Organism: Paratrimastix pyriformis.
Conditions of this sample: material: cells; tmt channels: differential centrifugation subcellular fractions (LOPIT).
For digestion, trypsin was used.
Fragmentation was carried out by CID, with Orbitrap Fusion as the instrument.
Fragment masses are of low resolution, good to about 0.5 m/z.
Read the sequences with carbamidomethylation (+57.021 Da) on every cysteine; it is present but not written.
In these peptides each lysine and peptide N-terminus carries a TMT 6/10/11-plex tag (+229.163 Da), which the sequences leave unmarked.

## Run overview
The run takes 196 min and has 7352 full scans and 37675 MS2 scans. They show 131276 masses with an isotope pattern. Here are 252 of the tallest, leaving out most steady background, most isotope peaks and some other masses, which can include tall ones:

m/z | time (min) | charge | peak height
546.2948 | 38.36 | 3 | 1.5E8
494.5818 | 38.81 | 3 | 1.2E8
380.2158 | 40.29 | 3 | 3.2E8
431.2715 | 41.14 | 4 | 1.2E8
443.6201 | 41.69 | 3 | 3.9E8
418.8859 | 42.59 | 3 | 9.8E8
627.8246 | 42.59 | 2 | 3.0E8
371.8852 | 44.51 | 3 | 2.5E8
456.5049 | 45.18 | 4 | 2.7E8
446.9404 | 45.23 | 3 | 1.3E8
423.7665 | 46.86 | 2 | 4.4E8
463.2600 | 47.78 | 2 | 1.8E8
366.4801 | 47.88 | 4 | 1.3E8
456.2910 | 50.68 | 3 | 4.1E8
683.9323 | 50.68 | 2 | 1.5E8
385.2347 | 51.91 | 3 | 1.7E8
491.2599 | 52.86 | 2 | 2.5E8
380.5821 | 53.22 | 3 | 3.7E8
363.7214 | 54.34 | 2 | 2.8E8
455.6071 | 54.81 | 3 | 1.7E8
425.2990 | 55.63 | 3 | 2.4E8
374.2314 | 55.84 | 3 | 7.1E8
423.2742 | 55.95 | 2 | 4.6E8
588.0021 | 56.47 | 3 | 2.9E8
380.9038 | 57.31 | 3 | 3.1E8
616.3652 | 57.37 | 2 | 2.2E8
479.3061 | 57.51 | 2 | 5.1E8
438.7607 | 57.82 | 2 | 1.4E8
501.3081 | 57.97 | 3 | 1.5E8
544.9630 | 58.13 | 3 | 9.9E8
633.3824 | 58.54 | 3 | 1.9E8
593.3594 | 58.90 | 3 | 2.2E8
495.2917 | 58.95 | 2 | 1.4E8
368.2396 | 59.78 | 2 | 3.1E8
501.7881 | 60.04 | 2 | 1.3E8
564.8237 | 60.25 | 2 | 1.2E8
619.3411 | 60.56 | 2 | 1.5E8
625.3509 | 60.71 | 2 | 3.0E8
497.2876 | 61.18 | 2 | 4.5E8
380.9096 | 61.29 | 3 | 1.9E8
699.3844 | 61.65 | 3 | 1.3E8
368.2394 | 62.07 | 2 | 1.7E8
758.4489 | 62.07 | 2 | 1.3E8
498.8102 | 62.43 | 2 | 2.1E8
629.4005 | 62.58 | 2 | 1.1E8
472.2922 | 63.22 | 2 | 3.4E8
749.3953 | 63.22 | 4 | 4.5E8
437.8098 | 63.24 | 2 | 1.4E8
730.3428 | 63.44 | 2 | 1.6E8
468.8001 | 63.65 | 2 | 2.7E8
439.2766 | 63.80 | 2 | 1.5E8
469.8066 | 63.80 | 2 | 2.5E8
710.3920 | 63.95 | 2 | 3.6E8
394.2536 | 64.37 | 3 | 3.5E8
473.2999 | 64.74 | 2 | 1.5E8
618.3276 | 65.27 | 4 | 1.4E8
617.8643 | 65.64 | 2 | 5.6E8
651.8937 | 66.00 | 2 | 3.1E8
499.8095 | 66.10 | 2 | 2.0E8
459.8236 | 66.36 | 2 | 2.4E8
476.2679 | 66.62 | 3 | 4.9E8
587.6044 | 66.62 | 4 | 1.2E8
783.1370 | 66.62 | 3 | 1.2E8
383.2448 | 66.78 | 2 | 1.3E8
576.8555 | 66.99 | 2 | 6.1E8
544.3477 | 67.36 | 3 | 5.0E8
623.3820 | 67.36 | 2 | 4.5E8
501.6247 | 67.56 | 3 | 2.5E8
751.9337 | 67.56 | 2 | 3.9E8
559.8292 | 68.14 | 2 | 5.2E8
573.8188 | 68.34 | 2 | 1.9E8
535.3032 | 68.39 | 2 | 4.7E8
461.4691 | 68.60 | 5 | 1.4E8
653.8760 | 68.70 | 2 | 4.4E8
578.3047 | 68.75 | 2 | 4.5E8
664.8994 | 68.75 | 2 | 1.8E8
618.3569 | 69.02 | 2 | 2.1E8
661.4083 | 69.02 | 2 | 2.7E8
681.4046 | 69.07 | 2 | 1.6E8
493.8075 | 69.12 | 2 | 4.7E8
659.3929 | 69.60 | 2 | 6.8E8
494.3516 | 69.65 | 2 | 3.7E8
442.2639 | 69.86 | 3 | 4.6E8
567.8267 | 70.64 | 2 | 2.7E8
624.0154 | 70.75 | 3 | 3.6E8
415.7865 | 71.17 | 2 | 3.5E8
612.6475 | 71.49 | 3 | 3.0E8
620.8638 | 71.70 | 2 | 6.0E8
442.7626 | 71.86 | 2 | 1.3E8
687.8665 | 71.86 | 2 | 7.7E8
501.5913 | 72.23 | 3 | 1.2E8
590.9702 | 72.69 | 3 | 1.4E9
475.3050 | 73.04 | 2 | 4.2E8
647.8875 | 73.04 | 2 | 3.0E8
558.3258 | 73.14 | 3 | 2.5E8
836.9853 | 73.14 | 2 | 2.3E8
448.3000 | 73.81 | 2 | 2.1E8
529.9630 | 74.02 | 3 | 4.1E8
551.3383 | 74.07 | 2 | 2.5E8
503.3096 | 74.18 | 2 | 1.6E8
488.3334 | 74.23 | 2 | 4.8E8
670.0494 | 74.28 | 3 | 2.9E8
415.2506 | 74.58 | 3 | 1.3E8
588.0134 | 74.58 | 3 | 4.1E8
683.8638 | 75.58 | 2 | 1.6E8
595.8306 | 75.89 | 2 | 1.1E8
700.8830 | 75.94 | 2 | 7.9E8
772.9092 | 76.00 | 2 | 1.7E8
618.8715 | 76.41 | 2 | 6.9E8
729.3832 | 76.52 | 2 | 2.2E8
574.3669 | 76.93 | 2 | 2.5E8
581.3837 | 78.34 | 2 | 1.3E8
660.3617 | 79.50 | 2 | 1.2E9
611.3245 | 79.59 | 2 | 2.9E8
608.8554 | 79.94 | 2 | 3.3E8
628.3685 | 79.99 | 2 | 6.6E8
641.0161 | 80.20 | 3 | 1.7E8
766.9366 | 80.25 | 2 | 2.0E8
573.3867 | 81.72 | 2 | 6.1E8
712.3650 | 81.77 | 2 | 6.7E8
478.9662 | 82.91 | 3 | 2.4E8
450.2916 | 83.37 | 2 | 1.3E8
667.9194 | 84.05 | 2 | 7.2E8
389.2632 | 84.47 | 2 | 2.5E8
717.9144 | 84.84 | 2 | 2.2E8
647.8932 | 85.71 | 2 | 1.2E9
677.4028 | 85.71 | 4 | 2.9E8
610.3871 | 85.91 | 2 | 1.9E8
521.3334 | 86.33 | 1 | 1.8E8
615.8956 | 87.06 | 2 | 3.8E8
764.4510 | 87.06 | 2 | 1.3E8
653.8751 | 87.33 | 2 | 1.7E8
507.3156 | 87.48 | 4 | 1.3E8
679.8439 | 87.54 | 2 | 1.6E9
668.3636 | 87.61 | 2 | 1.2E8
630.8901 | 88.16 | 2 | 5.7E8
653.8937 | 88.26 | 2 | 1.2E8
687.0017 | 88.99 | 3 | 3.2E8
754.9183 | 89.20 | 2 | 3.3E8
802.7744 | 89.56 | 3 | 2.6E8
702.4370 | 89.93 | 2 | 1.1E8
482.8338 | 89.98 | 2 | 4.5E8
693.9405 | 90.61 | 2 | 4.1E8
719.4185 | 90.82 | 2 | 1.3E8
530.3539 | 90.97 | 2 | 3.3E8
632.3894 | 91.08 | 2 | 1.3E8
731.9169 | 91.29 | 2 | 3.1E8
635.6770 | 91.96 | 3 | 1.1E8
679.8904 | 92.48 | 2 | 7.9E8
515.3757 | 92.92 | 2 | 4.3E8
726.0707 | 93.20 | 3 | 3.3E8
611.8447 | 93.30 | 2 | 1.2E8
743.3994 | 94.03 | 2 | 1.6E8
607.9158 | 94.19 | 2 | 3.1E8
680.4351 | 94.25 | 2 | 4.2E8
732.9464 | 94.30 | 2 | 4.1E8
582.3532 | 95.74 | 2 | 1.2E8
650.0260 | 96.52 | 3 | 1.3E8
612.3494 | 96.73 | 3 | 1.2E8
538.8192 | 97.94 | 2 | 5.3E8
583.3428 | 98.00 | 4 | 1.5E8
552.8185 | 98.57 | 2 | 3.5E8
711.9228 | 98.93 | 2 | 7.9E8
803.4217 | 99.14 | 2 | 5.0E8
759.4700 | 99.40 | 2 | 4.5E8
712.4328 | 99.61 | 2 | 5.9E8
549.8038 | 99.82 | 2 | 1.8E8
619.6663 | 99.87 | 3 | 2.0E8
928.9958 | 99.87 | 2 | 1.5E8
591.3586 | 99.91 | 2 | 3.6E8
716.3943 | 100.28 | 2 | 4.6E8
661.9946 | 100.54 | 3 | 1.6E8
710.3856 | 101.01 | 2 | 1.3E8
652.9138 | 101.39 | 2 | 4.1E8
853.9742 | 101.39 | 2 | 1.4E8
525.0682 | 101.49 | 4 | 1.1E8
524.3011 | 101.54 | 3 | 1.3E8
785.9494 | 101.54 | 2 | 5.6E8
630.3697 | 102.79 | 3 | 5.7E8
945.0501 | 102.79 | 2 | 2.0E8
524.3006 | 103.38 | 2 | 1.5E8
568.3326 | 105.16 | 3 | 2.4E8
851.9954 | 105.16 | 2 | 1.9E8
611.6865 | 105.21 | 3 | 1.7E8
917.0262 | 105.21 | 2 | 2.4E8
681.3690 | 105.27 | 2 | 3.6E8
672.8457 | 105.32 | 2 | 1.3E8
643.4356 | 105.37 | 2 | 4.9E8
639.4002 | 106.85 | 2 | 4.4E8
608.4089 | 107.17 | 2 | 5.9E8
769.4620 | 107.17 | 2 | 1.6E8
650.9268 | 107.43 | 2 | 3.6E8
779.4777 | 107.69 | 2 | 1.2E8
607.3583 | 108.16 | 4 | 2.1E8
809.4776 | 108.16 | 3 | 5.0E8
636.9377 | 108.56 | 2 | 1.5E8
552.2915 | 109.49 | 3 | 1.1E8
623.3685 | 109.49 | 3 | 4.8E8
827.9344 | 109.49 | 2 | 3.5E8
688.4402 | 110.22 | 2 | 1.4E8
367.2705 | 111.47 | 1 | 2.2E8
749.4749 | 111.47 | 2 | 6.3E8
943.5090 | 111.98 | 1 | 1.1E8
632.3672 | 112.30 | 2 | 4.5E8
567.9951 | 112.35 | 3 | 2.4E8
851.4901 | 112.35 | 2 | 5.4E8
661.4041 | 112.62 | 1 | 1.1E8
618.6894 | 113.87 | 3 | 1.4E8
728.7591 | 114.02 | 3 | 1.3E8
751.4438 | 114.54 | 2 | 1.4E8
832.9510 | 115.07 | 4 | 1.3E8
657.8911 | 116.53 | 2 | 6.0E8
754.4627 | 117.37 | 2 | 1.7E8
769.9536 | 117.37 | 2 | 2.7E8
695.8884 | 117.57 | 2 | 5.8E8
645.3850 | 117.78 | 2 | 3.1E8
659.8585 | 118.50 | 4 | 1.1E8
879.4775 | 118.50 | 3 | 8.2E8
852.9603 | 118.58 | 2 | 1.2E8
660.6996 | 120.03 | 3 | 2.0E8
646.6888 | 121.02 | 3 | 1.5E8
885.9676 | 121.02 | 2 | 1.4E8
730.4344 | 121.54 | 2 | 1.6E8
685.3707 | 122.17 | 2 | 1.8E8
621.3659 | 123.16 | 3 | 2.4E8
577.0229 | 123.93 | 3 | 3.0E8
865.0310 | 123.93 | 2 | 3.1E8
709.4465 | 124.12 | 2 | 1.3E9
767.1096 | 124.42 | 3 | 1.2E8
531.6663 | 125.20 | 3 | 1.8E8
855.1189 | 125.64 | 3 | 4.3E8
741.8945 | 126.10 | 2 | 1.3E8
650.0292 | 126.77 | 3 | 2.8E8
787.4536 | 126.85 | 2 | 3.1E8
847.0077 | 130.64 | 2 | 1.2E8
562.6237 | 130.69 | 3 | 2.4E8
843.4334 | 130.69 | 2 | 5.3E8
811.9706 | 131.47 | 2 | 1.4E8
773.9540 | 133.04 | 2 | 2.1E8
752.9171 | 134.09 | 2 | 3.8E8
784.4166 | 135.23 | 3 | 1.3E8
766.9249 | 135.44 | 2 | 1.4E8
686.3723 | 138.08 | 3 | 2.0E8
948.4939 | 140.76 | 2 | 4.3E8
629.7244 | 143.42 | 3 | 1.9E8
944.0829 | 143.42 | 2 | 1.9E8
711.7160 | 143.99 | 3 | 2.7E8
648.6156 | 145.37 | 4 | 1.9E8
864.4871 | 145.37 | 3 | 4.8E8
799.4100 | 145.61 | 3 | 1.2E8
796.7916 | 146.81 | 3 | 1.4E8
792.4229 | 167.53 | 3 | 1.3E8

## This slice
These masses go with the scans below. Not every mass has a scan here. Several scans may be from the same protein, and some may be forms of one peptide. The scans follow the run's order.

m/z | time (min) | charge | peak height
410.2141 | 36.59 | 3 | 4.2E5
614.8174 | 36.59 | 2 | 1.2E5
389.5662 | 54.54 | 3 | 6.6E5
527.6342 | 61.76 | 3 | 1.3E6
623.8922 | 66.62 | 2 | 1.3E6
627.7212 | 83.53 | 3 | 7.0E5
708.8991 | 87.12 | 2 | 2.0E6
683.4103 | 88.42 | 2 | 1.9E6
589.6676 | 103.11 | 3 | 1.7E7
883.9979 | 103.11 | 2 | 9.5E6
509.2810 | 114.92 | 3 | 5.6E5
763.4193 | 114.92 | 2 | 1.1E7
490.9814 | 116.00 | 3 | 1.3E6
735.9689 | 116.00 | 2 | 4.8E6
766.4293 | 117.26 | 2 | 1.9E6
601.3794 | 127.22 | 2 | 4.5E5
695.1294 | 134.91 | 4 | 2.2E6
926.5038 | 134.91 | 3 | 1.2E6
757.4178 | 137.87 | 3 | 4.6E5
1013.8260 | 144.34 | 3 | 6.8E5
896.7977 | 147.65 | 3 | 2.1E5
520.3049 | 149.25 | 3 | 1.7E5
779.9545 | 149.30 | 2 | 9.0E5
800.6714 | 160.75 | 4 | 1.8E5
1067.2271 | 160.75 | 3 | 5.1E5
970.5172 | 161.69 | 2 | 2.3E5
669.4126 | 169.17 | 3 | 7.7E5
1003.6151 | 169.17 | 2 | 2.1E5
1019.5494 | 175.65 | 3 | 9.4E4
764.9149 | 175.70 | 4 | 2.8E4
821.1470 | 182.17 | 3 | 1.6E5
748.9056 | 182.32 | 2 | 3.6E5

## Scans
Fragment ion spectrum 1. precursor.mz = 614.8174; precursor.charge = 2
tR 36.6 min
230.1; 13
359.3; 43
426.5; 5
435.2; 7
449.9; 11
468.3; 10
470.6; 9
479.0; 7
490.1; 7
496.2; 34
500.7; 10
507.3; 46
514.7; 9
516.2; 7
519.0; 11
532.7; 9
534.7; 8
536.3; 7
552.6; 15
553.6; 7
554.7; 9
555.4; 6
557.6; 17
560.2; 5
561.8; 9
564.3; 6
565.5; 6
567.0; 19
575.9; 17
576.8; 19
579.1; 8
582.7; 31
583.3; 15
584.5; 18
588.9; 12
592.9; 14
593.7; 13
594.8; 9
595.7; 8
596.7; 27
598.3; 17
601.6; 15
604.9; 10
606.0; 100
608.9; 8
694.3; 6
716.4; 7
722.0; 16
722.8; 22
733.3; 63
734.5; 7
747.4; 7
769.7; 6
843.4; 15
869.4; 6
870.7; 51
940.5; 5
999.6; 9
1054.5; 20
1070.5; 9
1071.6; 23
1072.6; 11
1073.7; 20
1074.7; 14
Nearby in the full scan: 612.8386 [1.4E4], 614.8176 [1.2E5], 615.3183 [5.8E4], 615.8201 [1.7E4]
First choice: EHPEFANR
Confidence: strong
From: Uncharacterized protein (PAPYR_4132, A0ABQ8UQW4)
Matched peaks: 359.3 (b1), 468.3 (a2), 490.1 (y4-NH3), 496.2 (b2), 507.3 (y4), 606.0 (prec-H2O++), 694.3 (a4), 716.4 (y6-NH3), 733.3 (y6), 869.4 (b5), 870.7 (y7), 940.5 (b6), 1054.5 (b7)

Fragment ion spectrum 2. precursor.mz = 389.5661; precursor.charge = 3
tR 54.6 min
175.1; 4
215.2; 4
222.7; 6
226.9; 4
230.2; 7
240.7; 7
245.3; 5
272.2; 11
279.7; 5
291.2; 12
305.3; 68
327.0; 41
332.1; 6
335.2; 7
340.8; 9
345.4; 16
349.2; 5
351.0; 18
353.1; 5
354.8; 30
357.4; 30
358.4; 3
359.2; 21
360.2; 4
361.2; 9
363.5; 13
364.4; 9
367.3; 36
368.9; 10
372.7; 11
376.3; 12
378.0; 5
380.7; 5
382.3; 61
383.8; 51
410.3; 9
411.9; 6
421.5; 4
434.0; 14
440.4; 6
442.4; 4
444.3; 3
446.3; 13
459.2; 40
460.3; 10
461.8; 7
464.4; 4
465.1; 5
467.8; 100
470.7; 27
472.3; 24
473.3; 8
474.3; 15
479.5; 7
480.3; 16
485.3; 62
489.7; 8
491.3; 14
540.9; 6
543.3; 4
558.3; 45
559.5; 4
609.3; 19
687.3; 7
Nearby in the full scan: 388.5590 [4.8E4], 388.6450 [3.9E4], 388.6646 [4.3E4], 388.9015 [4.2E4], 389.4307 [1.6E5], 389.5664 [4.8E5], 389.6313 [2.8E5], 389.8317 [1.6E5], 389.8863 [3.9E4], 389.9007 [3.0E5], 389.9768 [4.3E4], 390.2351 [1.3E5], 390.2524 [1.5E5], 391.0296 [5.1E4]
First choice: HLEVNGLR
Confidence: very strong
From: Uncharacterized protein (PAPYR_6597, A0ABQ8UKG7)
Matched peaks: 175.1 (y1), 230.2 (y4++), 279.7 (y5++), 305.3 (b3++), 354.8 (b4++), 367.3 (b1), 383.8 (prec-H2O+++), 411.9 (b5++), 440.4 (b6++), 459.2 (y4), 460.3 (y4 isotope), 480.3 (b2), 558.3 (y5), 559.5 (y5 isotope), 609.3 (b3), 687.3 (y6)

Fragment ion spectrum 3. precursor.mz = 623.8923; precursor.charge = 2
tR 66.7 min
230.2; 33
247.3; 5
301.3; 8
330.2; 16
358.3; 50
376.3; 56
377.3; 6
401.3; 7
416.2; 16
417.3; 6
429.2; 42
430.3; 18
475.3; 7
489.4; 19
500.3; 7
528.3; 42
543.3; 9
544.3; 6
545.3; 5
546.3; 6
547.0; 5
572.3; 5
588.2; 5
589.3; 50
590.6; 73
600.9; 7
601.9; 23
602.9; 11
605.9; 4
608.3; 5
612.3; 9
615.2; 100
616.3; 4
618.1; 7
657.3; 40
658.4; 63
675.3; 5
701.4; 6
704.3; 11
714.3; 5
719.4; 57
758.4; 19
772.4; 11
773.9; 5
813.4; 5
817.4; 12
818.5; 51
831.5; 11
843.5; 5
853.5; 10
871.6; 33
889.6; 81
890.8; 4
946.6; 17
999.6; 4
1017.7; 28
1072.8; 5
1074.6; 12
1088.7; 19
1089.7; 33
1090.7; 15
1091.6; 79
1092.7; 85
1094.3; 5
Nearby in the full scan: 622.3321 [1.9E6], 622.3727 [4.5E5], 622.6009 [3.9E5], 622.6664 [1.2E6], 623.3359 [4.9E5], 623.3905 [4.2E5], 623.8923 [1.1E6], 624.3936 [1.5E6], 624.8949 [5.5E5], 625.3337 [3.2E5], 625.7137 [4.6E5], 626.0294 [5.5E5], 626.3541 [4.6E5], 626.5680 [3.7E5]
First choice: QAVETLK
Confidence: very strong
From: Uncharacterized protein (PAPYR_6597, A0ABQ8UKG7)
Matched peaks: 330.2 (a1), 358.3 (b1), 376.3 (y1), 377.3 (y1 isotope), 401.3 (a2), 429.2 (b2), 489.4 (y2), 500.3 (a3), 528.3 (b3), 572.3 (y3-H2O), 590.6 (y3), 615.2 (prec-H2O++), 657.3 (b4), 701.4 (y4-H2O), 719.4 (y4), 758.4 (b5), 818.5 (y5), 853.5 (b6-H2O), 871.6 (b6), 889.6 (y6)

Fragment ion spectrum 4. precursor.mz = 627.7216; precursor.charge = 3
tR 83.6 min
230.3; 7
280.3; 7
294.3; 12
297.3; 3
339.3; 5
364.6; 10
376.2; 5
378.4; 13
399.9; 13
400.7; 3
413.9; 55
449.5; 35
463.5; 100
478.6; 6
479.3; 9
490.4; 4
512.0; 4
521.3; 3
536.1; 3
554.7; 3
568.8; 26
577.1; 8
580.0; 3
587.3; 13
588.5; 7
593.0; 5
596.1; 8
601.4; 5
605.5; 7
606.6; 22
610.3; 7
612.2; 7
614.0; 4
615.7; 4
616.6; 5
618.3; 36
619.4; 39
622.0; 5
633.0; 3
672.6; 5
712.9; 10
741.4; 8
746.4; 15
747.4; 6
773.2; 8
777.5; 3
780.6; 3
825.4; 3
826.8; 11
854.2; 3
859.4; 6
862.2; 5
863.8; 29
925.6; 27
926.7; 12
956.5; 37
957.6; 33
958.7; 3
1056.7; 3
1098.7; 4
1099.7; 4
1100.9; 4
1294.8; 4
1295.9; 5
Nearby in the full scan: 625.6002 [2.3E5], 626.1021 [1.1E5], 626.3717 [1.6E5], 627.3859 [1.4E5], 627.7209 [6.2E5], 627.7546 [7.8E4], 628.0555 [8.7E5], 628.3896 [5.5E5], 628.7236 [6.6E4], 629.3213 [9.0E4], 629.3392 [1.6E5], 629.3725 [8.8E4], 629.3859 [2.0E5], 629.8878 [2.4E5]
First choice: KPAAVPLQPAQFR
Confidence: very strong
From: Ribosome biogenesis protein NOP53 (PAPYR_1133, A0ABQ8UVJ4)
Matched peaks: 294.3 (b1++), 378.4 (b3++), 413.9 (b4++), 463.5 (b5++), 512.0 (b6++), 521.3 (y4), 568.8 (b7++), 587.3 (b1), 588.5 (b1 isotope), 618.3 (y5), 746.4 (y6), 747.4 (y6 isotope), 780.6 (b11++), 854.2 (b12++), 859.4 (y7), 925.6 (b5), 926.7 (b5 isotope), 956.5 (y8), 1294.8 (y12)

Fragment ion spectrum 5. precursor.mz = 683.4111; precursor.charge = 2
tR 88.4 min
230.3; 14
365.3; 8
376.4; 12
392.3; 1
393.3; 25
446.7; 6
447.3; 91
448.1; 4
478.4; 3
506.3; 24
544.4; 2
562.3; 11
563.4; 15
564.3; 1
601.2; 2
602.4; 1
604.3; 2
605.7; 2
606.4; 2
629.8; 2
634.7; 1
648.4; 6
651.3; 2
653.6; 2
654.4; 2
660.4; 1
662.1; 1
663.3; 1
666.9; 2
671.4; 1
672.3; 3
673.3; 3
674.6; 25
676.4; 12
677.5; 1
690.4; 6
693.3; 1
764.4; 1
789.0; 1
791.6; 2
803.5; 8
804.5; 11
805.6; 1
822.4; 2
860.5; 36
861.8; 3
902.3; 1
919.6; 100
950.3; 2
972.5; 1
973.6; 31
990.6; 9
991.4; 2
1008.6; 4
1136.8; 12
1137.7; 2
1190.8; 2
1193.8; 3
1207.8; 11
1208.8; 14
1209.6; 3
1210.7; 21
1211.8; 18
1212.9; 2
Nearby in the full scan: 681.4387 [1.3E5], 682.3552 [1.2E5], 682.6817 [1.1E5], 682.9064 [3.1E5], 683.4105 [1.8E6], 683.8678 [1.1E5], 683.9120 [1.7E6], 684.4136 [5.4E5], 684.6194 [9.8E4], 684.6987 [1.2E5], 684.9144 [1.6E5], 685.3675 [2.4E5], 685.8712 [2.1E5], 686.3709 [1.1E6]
First choice: unidentified

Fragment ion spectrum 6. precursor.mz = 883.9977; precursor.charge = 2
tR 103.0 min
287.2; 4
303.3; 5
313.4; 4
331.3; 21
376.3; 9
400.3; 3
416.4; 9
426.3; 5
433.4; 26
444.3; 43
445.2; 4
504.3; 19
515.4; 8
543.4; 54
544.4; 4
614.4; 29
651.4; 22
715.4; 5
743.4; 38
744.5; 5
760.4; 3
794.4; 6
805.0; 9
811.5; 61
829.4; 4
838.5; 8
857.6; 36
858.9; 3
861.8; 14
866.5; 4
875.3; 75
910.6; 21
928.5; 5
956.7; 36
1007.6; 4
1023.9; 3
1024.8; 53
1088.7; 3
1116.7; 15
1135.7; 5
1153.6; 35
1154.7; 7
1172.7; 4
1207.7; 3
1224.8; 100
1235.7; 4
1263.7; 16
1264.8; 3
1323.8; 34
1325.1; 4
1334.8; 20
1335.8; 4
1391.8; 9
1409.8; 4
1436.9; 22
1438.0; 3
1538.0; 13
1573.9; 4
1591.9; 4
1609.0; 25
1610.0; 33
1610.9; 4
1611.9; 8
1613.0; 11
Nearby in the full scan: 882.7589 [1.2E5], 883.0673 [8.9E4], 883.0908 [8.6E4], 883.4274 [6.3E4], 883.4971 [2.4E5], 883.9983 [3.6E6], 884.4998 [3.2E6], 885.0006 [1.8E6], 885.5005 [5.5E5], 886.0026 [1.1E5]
First choice: TLVAENVCFAGK
Confidence: very strong
From: Uncharacterized protein (PAPYR_8355, A0ABQ8UFD2)
Matched peaks: 303.3 (a1), 331.3 (b1), 376.3 (y1), 416.4 (a2 or y2-NH3), 426.3 (b2-H2O), 433.4 (y2), 444.3 (b2), 445.2 (b2 isotope), 504.3 (y3), 515.4 (a3), 543.4 (b3), 544.4 (b3 isotope), 614.4 (b4), 651.4 (y4), 715.4 (a5), 743.4 (b5), 744.5 (b5 isotope), 794.4 (y5-NH3), 811.5 (y5), 857.6 (b6), 875.3 (prec-H2O++), 910.6 (y6), 956.7 (b7), 1007.6 (y7-NH3), 1024.8 (y7), 1088.7 (a8), 1116.7 (b8), 1135.7 (y8-H2O), 1153.6 (y8), 1154.7 (y8 isotope), 1207.7 (y9-NH3), 1224.8 (y9), 1235.7 (a9), 1263.7 (b9), 1264.8 (b9 isotope), 1323.8 (y10), 1334.8 (b10), 1335.8 (b10 isotope), 1391.8 (b11), 1436.9 (y11), 1438.0 (y11 isotope)

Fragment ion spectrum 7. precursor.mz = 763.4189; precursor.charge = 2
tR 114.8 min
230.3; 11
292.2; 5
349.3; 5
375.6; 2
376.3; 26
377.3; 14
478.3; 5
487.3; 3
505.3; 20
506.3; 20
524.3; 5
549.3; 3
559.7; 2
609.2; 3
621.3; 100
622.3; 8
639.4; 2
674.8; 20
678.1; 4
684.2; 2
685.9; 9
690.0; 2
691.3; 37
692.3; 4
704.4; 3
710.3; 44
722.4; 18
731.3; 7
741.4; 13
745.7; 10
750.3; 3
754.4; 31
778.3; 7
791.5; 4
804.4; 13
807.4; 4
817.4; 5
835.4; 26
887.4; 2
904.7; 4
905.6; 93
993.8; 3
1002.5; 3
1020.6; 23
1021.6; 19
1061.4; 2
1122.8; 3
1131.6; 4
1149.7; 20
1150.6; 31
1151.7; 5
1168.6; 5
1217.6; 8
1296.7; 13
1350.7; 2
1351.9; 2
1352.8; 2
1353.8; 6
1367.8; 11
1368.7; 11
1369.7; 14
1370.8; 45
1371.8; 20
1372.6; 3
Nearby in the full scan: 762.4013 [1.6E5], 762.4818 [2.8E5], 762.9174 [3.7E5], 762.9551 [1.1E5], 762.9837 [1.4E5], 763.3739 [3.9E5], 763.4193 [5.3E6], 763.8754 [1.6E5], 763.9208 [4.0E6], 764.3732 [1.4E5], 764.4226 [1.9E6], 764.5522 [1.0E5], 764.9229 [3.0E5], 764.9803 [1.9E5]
First choice: FEDTLWEK
Confidence: very strong
From: Coatomer subunit zeta (PAPYR_1761, A0ABQ8US36)
Matched peaks: 349.3 (a1), 376.3 (y1), 377.3 (b1), 478.3 (a2), 487.3 (y2-H2O), 505.3 (y2), 506.3 (b2), 621.3 (b3), 622.3 (b3 isotope), 691.3 (y3), 692.3 (y3 isotope), 704.4 (b4-H2O), 722.4 (b4), 754.4 (prec-H2O++), 804.4 (y4), 817.4 (b5-H2O), 835.4 (b5), 887.4 (y5-H2O), 905.6 (y5), 1002.5 (y6-H2O), 1020.6 (y6), 1021.6 (b6), 1131.6 (y7-H2O), 1149.7 (y7), 1150.6 (b7), 1151.7 (b7 isotope)

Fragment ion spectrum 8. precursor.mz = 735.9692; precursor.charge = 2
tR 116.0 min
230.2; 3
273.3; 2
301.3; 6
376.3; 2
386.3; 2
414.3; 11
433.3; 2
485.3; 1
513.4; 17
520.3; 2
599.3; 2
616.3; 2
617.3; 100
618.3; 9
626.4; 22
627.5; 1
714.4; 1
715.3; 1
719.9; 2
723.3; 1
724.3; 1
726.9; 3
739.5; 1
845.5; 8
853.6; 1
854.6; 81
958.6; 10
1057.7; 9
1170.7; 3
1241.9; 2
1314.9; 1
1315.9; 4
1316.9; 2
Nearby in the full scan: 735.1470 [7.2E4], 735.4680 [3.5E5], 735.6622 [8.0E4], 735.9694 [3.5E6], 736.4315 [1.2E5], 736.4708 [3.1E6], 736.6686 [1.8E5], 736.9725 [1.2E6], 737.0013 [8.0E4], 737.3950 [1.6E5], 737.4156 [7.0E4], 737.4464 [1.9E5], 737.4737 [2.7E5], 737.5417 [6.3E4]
First choice: AIVLLDPSGK
Confidence: very strong
From: Coatomer subunit zeta (PAPYR_1761, A0ABQ8US36)
Matched peaks: 301.3 (b1), 376.3 (y1), 386.3 (a2), 414.3 (b2), 433.3 (y2), 485.3 (a3), 513.4 (b3), 520.3 (y3), 617.3 (y4), 618.3 (y4 isotope), 626.4 (b4), 627.5 (b4 isotope), 714.4 (y5-H2O), 726.9 (prec-H2O++), 739.5 (b5), 845.5 (y6), 854.6 (b6), 958.6 (y7), 1057.7 (y8), 1170.7 (y9)

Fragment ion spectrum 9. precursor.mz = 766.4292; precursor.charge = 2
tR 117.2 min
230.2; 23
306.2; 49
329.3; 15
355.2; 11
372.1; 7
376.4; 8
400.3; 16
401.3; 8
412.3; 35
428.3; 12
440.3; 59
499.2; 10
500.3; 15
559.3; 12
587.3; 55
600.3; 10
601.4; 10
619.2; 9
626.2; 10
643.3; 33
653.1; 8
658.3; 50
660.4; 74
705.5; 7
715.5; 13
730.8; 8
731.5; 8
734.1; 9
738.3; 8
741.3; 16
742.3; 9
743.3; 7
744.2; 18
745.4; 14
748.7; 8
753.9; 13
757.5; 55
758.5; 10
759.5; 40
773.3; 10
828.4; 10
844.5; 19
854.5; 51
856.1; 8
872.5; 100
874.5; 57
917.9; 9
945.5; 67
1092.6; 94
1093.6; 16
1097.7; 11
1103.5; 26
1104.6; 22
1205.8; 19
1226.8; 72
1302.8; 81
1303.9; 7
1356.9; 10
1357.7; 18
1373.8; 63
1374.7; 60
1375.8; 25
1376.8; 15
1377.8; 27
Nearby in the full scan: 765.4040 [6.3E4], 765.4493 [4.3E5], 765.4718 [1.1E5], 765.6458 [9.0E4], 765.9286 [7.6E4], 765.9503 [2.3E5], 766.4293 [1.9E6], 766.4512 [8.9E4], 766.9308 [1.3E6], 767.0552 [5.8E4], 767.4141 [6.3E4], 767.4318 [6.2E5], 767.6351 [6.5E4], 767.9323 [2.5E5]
First choice: PIFATLPQEMR
Confidence: very strong
From: Hydroxylamine reductase (PAPYR_8970, A0ABQ8U9F8)
Matched peaks: 306.2 (y2), 412.3 (a2), 440.3 (b2), 559.3 (a3), 587.3 (b3), 643.3 (y5-NH3), 658.3 (b4), 660.4 (y5), 731.5 (a5), 757.5 (prec-H2O++), 759.5 (b5), 773.3 (y6), 854.5 (b6-H2O), 872.5 (b6), 874.5 (y7), 945.5 (y8), 1092.6 (y9), 1093.6 (y9 isotope), 1097.7 (b8), 1205.8 (y10), 1226.8 (b9), 1357.7 (b10)

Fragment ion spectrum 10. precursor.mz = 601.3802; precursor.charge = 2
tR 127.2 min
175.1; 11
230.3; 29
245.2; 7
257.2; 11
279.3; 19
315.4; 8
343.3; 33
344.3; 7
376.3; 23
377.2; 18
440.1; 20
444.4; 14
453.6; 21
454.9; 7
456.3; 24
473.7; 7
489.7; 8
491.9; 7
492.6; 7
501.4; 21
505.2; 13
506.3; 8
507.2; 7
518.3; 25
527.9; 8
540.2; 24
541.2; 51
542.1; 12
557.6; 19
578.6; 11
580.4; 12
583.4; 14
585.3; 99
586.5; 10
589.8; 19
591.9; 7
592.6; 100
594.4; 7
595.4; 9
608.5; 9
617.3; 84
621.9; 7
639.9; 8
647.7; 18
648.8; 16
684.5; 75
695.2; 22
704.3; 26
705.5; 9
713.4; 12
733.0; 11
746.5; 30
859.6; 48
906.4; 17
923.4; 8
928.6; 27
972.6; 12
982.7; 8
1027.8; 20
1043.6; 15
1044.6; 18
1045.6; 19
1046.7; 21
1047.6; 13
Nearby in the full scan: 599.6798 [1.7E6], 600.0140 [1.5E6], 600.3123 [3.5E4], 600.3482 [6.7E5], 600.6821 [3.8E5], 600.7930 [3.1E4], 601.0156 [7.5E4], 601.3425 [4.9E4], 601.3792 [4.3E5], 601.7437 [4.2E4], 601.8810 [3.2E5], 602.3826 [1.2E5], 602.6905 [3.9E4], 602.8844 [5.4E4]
First choice: LLEVPFVR
Confidence: strong
From: Uncharacterized protein (PAPYR_4132, A0ABQ8UQW4)
Matched peaks: 175.1 (y1), 257.2 (y2-NH3), 315.4 (a1), 343.3 (b1), 456.3 (b2), 501.4 (y4-NH3), 518.3 (y4), 557.6 (a3), 585.3 (b3), 592.6 (prec-H2O++), 617.3 (y5), 684.5 (b4), 746.5 (y6), 859.6 (y7), 928.6 (b6), 1027.8 (b7)

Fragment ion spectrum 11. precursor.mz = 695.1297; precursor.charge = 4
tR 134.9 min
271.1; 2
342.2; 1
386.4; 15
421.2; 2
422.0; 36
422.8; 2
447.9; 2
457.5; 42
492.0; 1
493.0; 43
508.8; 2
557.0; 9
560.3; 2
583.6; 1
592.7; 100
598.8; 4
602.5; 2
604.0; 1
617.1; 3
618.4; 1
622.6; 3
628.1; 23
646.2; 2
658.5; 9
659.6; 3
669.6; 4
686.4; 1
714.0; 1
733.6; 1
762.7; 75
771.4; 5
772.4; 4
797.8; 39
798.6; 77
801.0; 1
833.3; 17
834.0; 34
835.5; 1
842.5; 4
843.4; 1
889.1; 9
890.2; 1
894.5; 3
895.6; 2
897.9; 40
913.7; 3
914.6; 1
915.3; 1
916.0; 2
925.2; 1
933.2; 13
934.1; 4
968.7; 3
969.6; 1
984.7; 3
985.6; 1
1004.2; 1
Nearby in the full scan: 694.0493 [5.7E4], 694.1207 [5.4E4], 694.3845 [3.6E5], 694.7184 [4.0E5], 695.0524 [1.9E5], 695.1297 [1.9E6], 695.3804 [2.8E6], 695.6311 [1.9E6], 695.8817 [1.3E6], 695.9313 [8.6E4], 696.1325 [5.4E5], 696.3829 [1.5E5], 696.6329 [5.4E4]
First choice: FAPLIAAAQAAPGFVGTAPATPDTHR
Confidence: very strong
From: Hydroxylamine reductase (PAPYR_8970, A0ABQ8U9F8)
Matched peaks: 386.4 (b5++), 422.0 (b6++), 457.5 (y13+++ or b7++), 493.0 (b8++), 557.0 (b9++), 598.8 (y18+++), 628.1 (b11++), 646.2 (y20+++), 658.5 (b4), 659.6 (b4 isotope), 762.7 (y15++), 797.8 (y16++), 833.3 (y17++), 842.5 (b6), 843.4 (b6 isotope), 894.5 (y8), 897.9 (y18++), 913.7 (b7), 914.6 (b7 isotope), 933.2 (y19++), 968.7 (y20++), 984.7 (b8), 985.6 (b8 isotope)

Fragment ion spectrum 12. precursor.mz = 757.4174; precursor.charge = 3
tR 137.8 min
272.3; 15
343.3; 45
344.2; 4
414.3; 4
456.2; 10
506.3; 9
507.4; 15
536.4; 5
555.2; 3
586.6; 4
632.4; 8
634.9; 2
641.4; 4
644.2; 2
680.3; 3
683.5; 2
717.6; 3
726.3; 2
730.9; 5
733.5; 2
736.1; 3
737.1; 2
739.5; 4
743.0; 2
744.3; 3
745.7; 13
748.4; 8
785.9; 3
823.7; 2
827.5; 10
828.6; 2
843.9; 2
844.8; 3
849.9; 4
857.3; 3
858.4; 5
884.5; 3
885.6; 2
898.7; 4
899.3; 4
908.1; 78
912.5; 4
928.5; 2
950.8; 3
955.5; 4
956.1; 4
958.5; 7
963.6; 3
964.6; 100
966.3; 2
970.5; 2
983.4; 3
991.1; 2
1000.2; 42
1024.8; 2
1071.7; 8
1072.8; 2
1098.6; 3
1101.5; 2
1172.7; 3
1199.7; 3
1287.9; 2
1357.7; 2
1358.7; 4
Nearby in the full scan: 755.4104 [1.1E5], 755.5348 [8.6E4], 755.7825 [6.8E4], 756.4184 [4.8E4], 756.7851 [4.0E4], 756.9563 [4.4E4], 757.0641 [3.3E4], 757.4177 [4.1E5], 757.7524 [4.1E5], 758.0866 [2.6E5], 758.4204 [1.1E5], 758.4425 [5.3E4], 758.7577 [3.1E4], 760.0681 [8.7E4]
First choice: LAGGLSVMITDANDQVIAPR
Confidence: very strong
From: a variant or close relative of Uncharacterized protein (PAPYR_8355, A0ABQ8UFD2)
Matched peaks: 272.3 (y2), 343.3 (y3 or b1), 414.3 (b2), 456.2 (y4), 641.4 (b5), 683.5 (y6), 827.5 (b7), 828.6 (b7 isotope), 908.1 (b16++), 912.5 (y8), 958.5 (b8), 964.6 (y19++ or b17++), 983.4 (y9), 1000.2 (b18++), 1071.7 (b9), 1072.8 (b9 isotope), 1098.6 (y10), 1172.7 (b10), 1199.7 (y11), 1287.9 (b11), 1358.7 (b12)

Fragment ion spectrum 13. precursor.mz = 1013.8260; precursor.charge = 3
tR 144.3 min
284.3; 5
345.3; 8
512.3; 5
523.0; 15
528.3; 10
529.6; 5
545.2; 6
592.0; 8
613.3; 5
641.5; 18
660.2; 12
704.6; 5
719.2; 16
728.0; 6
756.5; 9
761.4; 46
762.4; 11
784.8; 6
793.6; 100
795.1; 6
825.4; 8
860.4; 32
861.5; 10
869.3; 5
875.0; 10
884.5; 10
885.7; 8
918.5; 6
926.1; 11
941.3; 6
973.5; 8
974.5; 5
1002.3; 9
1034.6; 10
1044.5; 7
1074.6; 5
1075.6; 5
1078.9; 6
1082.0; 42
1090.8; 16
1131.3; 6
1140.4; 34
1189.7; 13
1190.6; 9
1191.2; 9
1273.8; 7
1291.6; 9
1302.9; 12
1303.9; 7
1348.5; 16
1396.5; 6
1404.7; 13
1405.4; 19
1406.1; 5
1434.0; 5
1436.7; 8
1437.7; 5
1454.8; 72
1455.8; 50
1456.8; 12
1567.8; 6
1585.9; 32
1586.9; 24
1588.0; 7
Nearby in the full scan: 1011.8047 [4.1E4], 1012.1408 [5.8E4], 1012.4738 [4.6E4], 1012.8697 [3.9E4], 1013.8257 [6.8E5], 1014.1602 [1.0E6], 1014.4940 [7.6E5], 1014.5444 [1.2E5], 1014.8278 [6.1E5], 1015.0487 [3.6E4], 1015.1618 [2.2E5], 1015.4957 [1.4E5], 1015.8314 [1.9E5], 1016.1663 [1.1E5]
First choice: NLALDQCCSYPGELDTLVTDEALGR
Confidence: very strong
From: Uncharacterized protein (PAPYR_6597, A0ABQ8UKG7)
Matched peaks: 345.3 (y3), 523.0 (b7++), 528.3 (b3 or y5-NH3), 545.2 (y5), 641.5 (b4), 660.2 (y6), 756.5 (b5), 761.4 (y7), 762.4 (y7 isotope), 793.6 (y15++), 860.4 (y8), 861.5 (y8 isotope), 869.3 (b13++), 875.0 (y16++), 884.5 (b6), 918.5 (y17++), 926.1 (b14++), 973.5 (y9), 1044.5 (b7), 1074.6 (y10), 1082.0 (b17-H2O++), 1090.8 (b17++), 1131.3 (b18-H2O++), 1140.4 (b18++), 1189.7 (y11), 1291.6 (b9), 1302.9 (y12), 1303.9 (y12 isotope), 1348.5 (y24++ or b22++), 1404.7 (b23++), 1436.7 (b10-H2O), 1454.8 (b10), 1455.8 (b10 isotope), 1567.8 (y15-H2O), 1585.9 (y15), 1586.9 (y15 isotope)

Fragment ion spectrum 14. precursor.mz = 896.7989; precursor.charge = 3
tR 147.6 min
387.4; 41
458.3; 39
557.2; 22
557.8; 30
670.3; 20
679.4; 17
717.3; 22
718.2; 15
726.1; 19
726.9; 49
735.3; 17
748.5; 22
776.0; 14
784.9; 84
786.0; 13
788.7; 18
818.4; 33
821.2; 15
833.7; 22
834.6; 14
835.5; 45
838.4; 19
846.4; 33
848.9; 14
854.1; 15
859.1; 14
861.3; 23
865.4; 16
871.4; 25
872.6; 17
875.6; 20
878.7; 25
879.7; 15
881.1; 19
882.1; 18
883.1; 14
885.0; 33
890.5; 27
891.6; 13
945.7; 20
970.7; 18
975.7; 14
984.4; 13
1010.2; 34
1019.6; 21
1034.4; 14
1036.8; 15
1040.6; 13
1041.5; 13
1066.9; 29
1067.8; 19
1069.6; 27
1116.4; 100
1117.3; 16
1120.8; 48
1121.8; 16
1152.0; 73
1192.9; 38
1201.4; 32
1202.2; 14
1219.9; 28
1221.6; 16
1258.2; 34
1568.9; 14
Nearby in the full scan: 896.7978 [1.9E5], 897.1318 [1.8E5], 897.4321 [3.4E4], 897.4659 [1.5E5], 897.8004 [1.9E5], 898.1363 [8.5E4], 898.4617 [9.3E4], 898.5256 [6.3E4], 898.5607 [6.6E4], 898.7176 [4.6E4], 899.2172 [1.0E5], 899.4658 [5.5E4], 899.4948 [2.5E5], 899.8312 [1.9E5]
First choice: DCFGETTTGGTLVTEGYLVAVIR
Confidence: very strong
From: Uncharacterized protein (PAPYR_8355, A0ABQ8UFD2)
Matched peaks: 387.4 (y3), 458.3 (y4), 735.3 (b12++), 776.0 (b13-H2O++), 784.9 (b13++), 833.7 (y7), 834.6 (y7 isotope), 835.5 (b14++), 838.4 (b5), 875.6 (y17++), 890.5 (y8), 891.6 (y8 isotope), 1010.2 (b17++), 1040.6 (b7), 1066.9 (b18++), 1116.4 (b19++), 1120.8 (y10), 1121.8 (y10 isotope), 1152.0 (b20++), 1201.4 (b21++), 1219.9 (y11), 1568.9 (b13)

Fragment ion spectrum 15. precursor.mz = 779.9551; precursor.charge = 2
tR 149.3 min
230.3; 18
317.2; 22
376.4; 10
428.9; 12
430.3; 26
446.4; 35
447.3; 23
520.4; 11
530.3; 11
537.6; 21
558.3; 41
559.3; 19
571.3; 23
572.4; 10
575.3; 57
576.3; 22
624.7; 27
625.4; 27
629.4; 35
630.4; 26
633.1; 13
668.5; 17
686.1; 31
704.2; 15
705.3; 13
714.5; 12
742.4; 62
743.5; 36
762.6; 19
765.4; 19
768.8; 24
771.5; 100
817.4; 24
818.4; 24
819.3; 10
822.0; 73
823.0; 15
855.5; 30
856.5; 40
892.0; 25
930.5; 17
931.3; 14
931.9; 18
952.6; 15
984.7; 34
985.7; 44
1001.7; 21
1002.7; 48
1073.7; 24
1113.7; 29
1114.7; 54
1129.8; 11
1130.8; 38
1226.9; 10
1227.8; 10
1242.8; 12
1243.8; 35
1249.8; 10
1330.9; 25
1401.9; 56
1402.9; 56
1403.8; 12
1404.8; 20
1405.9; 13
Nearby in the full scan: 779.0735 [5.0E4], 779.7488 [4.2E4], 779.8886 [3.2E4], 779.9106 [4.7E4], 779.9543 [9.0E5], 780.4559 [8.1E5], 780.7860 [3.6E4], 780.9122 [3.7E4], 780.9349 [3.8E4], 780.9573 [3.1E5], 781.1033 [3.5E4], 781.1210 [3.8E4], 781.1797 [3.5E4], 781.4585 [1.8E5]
First choice: SLQALIEELSAR
Confidence: very strong
From: Hydroxylamine reductase (PAPYR_8970, A0ABQ8U9F8)
Matched peaks: 317.2 (b1), 430.3 (b2), 446.4 (y4), 530.3 (a3), 558.3 (b3), 559.3 (b3 isotope), 575.3 (y5), 576.3 (y5 isotope), 629.4 (b4), 714.5 (a5), 742.4 (b5), 743.5 (b5 isotope), 817.4 (y7), 855.5 (b6), 930.5 (y8), 984.7 (b7), 1001.7 (y9), 1113.7 (b8), 1129.8 (y10), 1226.9 (b9), 1242.8 (y11)

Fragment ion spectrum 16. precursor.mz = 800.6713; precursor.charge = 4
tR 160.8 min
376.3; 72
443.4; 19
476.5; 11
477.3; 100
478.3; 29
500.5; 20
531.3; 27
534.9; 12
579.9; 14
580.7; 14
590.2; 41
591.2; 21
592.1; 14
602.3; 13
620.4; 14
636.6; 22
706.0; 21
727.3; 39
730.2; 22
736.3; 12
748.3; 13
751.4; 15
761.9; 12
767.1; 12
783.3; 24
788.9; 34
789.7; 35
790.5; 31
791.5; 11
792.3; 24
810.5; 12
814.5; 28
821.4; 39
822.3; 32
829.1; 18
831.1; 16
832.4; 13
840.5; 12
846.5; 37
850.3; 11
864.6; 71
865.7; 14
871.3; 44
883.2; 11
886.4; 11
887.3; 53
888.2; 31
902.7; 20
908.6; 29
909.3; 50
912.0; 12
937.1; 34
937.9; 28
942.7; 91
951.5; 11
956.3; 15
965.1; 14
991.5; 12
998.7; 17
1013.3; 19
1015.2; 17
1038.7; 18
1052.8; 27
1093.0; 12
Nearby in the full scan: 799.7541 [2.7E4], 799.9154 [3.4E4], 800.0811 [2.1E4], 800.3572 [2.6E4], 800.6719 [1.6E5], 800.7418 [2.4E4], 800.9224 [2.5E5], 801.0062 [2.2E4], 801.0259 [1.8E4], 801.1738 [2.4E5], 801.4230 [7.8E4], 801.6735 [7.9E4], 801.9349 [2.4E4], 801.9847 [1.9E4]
First choice: VTPSISALCLDDTGITNSCIDFLTK
Confidence: strong
From: Uncharacterized protein (PAPYR_6597, A0ABQ8UKG7)
Matched peaks: 376.3 (y1), 477.3 (y2), 478.3 (y2 isotope), 590.2 (y3), 591.2 (y3 isotope), 727.3 (b5), 751.4 (b12++), 814.5 (b6), 821.4 (b14-H2O++), 850.3 (y13++), 887.3 (b15++), 965.1 (y15++), 998.7 (b8)

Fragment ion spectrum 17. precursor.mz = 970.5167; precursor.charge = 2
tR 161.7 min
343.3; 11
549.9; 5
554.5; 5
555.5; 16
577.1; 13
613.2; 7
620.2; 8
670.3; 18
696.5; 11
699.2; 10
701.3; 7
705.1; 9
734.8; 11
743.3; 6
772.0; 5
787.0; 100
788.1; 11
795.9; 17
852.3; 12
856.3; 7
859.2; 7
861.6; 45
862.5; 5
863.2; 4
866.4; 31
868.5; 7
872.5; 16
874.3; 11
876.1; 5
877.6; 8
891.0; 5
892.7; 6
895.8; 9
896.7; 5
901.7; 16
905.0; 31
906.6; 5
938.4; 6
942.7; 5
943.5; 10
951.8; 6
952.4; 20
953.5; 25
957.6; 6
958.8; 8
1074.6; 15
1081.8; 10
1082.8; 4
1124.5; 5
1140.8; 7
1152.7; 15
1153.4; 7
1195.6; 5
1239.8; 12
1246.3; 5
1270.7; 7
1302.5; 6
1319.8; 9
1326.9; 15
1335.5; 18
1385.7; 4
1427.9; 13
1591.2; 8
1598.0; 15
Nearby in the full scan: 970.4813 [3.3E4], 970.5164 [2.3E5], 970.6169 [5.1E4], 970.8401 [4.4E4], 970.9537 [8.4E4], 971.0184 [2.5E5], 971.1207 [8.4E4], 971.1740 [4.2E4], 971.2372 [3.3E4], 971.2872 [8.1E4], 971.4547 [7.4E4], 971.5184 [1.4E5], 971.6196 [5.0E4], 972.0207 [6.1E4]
First choice: IVIDPVSQASSTYMSL
Confidence: very strong
From: Uncharacterized protein (PAPYR_8355, A0ABQ8UFD2)
Matched peaks: 343.3 (b1), 555.5 (b3), 670.3 (b4), 701.3 (y6), 866.4 (b6), 953.5 (b7), 1074.6 (y10), 1081.8 (b8), 1082.8 (b8 isotope), 1152.7 (b9), 1239.8 (b10), 1270.7 (y12), 1326.9 (b11), 1385.7 (y13), 1427.9 (b12), 1598.0 (y15)

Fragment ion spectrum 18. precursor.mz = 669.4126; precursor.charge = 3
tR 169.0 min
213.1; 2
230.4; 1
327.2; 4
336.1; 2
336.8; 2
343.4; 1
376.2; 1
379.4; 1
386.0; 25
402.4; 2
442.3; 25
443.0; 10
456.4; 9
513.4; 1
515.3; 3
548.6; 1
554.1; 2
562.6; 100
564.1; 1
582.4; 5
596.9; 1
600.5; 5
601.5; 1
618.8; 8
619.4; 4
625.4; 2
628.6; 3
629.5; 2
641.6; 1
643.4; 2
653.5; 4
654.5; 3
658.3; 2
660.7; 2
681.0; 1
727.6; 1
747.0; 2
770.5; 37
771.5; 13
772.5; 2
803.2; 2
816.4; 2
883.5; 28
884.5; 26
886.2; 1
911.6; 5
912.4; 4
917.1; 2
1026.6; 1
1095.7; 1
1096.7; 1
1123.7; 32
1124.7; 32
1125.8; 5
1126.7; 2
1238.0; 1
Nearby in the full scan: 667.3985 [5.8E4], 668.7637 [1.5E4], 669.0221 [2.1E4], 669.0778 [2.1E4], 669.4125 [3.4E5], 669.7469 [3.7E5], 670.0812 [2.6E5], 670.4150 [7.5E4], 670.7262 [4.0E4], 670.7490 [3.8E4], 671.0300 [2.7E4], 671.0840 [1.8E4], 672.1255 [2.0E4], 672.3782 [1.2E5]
First choice: LVASAVLPDPSVLLNLR
Confidence: very strong
From: Uncharacterized protein (PAPYR_8355, A0ABQ8UFD2)
Matched peaks: 386.0 (b6++), 442.3 (b2), 456.4 (y8++), 515.3 (y4), 562.6 (y10++), 582.4 (b4-H2O), 600.5 (b4), 601.5 (b4 isotope), 618.8 (y11++), 628.6 (y5), 653.5 (b5-H2O), 770.5 (b6), 771.5 (b6 isotope), 883.5 (b7), 911.6 (y8), 1123.7 (y10)

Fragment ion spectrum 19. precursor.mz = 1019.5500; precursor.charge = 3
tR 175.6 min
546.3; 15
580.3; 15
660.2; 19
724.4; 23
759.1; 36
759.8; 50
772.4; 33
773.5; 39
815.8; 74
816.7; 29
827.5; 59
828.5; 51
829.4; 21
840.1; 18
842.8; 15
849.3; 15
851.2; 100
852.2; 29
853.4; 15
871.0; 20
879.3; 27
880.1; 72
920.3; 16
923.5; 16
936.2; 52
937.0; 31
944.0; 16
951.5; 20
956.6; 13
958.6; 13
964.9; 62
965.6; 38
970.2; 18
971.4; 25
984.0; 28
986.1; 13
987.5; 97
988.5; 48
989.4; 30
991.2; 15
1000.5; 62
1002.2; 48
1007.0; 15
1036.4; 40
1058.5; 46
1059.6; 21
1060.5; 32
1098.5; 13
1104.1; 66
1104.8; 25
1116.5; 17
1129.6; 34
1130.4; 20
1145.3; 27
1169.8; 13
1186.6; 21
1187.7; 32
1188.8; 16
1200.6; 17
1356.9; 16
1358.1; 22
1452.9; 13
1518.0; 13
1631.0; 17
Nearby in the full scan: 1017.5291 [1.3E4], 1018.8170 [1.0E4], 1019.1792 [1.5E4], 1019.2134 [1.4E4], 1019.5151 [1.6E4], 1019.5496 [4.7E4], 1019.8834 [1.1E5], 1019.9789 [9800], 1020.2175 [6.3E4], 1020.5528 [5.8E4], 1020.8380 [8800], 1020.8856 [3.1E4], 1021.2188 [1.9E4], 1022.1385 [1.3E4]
First choice: SVTLAAPAAFTDAALAGLGAACPALEEIR
Confidence: strong
From: Ubiquitin-like domain-containing protein (PAPYR_2218, A0ABQ8UPV4)
Matched peaks: 546.3 (y4), 759.1 (b14++), 772.4 (b6), 815.8 (b15++), 827.5 (y7), 851.2 (b16++), 936.2 (b18++), 964.9 (b19++), 987.5 (y8), 988.5 (y8 isotope), 991.2 (b20-H2O++), 1000.5 (b20++), 1058.5 (y9), 1059.6 (y9 isotope), 1129.6 (y10), 1169.8 (y24-H2O++), 1186.6 (y11)

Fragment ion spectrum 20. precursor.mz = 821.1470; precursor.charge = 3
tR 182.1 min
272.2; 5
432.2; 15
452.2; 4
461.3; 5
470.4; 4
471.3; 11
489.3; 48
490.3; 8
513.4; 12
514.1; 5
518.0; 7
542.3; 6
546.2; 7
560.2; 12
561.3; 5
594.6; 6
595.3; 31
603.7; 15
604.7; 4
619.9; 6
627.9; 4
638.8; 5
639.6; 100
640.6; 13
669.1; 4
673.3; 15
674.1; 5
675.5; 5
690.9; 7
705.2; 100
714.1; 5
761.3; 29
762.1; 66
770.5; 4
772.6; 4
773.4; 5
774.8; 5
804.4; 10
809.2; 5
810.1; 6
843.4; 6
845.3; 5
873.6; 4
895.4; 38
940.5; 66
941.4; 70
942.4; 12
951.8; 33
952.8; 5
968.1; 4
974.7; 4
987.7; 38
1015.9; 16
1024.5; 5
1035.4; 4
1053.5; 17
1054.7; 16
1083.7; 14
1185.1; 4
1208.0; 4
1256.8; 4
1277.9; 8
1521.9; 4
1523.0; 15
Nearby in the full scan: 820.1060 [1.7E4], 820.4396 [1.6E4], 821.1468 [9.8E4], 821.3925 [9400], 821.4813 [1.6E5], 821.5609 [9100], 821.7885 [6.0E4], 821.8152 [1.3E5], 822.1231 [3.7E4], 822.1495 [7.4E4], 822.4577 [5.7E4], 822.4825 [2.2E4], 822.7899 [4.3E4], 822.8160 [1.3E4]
First choice: LGLPLTPITAAMIPAVLAGCPR
Confidence: very strong
From: Uncharacterized protein (PAPYR_6597, A0ABQ8UKG7)
Matched peaks: 272.2 (y2), 432.2 (y3), 489.3 (y4), 490.3 (y4 isotope), 513.4 (b3), 542.3 (y5-H2O), 560.2 (y5), 561.3 (y5 isotope), 639.6 (b11++), 673.3 (y6), 674.1 (y6 isotope), 705.2 (b12++), 761.3 (b13++), 772.6 (y7), 810.1 (b14++), 843.4 (y8), 895.4 (b16++), 940.5 (y9), 951.8 (b17++), 1015.9 (b19++), 1053.5 (y10), 1277.9 (b11), 1521.9 (b13)

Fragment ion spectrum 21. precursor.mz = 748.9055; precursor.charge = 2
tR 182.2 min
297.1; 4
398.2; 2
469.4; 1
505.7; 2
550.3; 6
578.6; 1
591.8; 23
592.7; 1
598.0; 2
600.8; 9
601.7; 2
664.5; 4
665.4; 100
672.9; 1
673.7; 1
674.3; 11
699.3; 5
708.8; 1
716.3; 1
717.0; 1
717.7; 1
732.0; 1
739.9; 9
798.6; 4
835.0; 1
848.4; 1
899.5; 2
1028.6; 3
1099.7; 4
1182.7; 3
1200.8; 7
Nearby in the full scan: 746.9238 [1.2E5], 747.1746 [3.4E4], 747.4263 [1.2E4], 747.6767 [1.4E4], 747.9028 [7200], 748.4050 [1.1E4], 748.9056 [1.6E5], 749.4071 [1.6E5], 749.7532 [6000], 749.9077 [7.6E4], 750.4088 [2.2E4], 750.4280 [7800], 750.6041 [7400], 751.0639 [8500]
First choice: VVWAITEATFM
Confidence: very strong
From: Hydroxylamine reductase (PAPYR_8970, A0ABQ8U9F8)
Matched peaks: 297.1 (y2), 398.2 (y3), 699.3 (y6), 739.9 (prec-H2O++), 798.6 (b5), 899.5 (b6), 1028.6 (b7), 1099.7 (b8), 1182.7 (b9-H2O), 1200.8 (b9)

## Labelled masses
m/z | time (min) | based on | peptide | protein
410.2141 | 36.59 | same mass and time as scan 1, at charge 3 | EHPEFANR | Uncharacterized protein (A0ABQ8UQW4)
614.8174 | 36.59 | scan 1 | EHPEFANR | Uncharacterized protein (A0ABQ8UQW4)
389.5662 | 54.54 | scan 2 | HLEVNGLR | Uncharacterized protein (A0ABQ8UKG7)
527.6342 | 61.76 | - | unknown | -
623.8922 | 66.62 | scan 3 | QAVETLK | Uncharacterized protein (A0ABQ8UKG7)
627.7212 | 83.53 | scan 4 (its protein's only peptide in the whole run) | KPAAVPLQPAQFR | Ribosome biogenesis protein NOP53 (A0ABQ8UVJ4) (rests on one peptide)
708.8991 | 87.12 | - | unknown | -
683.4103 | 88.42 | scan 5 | unknown | -
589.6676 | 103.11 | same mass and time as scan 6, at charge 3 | TLVAENVCFAGK | Uncharacterized protein (A0ABQ8UFD2)
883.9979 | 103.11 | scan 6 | TLVAENVCFAGK | Uncharacterized protein (A0ABQ8UFD2)
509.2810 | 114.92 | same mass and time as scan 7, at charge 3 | FEDTLWEK | Coatomer subunit zeta (A0ABQ8US36)
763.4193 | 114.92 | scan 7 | FEDTLWEK | Coatomer subunit zeta (A0ABQ8US36)
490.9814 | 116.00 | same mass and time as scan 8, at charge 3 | AIVLLDPSGK | Coatomer subunit zeta (A0ABQ8US36)
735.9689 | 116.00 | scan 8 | AIVLLDPSGK | Coatomer subunit zeta (A0ABQ8US36)
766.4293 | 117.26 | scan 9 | PIFATLPQEMR | Hydroxylamine reductase (A0ABQ8U9F8)
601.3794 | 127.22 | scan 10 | LLEVPFVR | Uncharacterized protein (A0ABQ8UQW4)
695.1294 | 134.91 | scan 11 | FAPLIAAAQAAPGFVGTAPATPDTHR | Hydroxylamine reductase (A0ABQ8U9F8)
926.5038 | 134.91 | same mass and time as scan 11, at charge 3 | FAPLIAAAQAAPGFVGTAPATPDTHR | Hydroxylamine reductase (A0ABQ8U9F8)
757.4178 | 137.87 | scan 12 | LAGGLSVMITDANDQVIAPR | a variant or close relative of Uncharacterized protein (A0ABQ8UFD2)
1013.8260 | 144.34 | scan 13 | NLALDQCCSYPGELDTLVTDEALGR | Uncharacterized protein (A0ABQ8UKG7)
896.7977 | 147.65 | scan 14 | DCFGETTTGGTLVTEGYLVAVIR | Uncharacterized protein (A0ABQ8UFD2)
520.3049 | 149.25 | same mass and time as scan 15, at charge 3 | SLQALIEELSAR | Hydroxylamine reductase (A0ABQ8U9F8)
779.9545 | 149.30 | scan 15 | SLQALIEELSAR | Hydroxylamine reductase (A0ABQ8U9F8)
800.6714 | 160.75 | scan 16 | VTPSISALCLDDTGITNSCIDFLTK | Uncharacterized protein (A0ABQ8UKG7)
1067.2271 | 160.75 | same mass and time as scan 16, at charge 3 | VTPSISALCLDDTGITNSCIDFLTK | Uncharacterized protein (A0ABQ8UKG7)
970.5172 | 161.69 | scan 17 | IVIDPVSQASSTYMSL | Uncharacterized protein (A0ABQ8UFD2)
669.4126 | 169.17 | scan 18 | LVASAVLPDPSVLLNLR | Uncharacterized protein (A0ABQ8UFD2)
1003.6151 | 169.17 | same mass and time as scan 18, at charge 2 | LVASAVLPDPSVLLNLR | Uncharacterized protein (A0ABQ8UFD2)
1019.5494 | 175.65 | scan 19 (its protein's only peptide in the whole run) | SVTLAAPAAFTDAALAGLGAACPALEEIR | Ubiquitin-like domain-containing protein (A0ABQ8UPV4) (rests on one peptide)
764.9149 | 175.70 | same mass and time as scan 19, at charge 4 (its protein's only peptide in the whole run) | SVTLAAPAAFTDAALAGLGAACPALEEIR | Ubiquitin-like domain-containing protein (A0ABQ8UPV4) (rests on one peptide)
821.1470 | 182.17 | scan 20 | LGLPLTPITAAMIPAVLAGCPR | Uncharacterized protein (A0ABQ8UKG7)
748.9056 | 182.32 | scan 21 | VVWAITEATFM | Hydroxylamine reductase (A0ABQ8U9F8)

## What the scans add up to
- Scans 1 and 10: 2 peptides of Uncharacterized protein (PAPYR_4132, A0ABQ8UQW4). These scans cover residues 42-49 and 197-204 of its 283 residues.
- Scans 2, 3, 13, 16 and 20: 5 peptides of Uncharacterized protein (PAPYR_6597, A0ABQ8UKG7). These scans cover residues 81-105, 185-192, 292-313, 540-564 and 644-650 of its 718 residues.
- Scans 6, 12, 14, 17 and 18: 5 peptides of Uncharacterized protein (PAPYR_8355, A0ABQ8UFD2) or of its close relatives.
- Scans 7 and 8: 2 peptides of Coatomer subunit zeta (PAPYR_1761, A0ABQ8US36). These scans cover residues 13-22 and 38-45 of its 176 residues.
- Scans 9, 11, 15 and 21: 4 peptides of Hydroxylamine reductase (PAPYR_8970, A0ABQ8U9F8). These scans cover residues 56-66, 69-79, 97-108 and 350-375 of its 687 residues.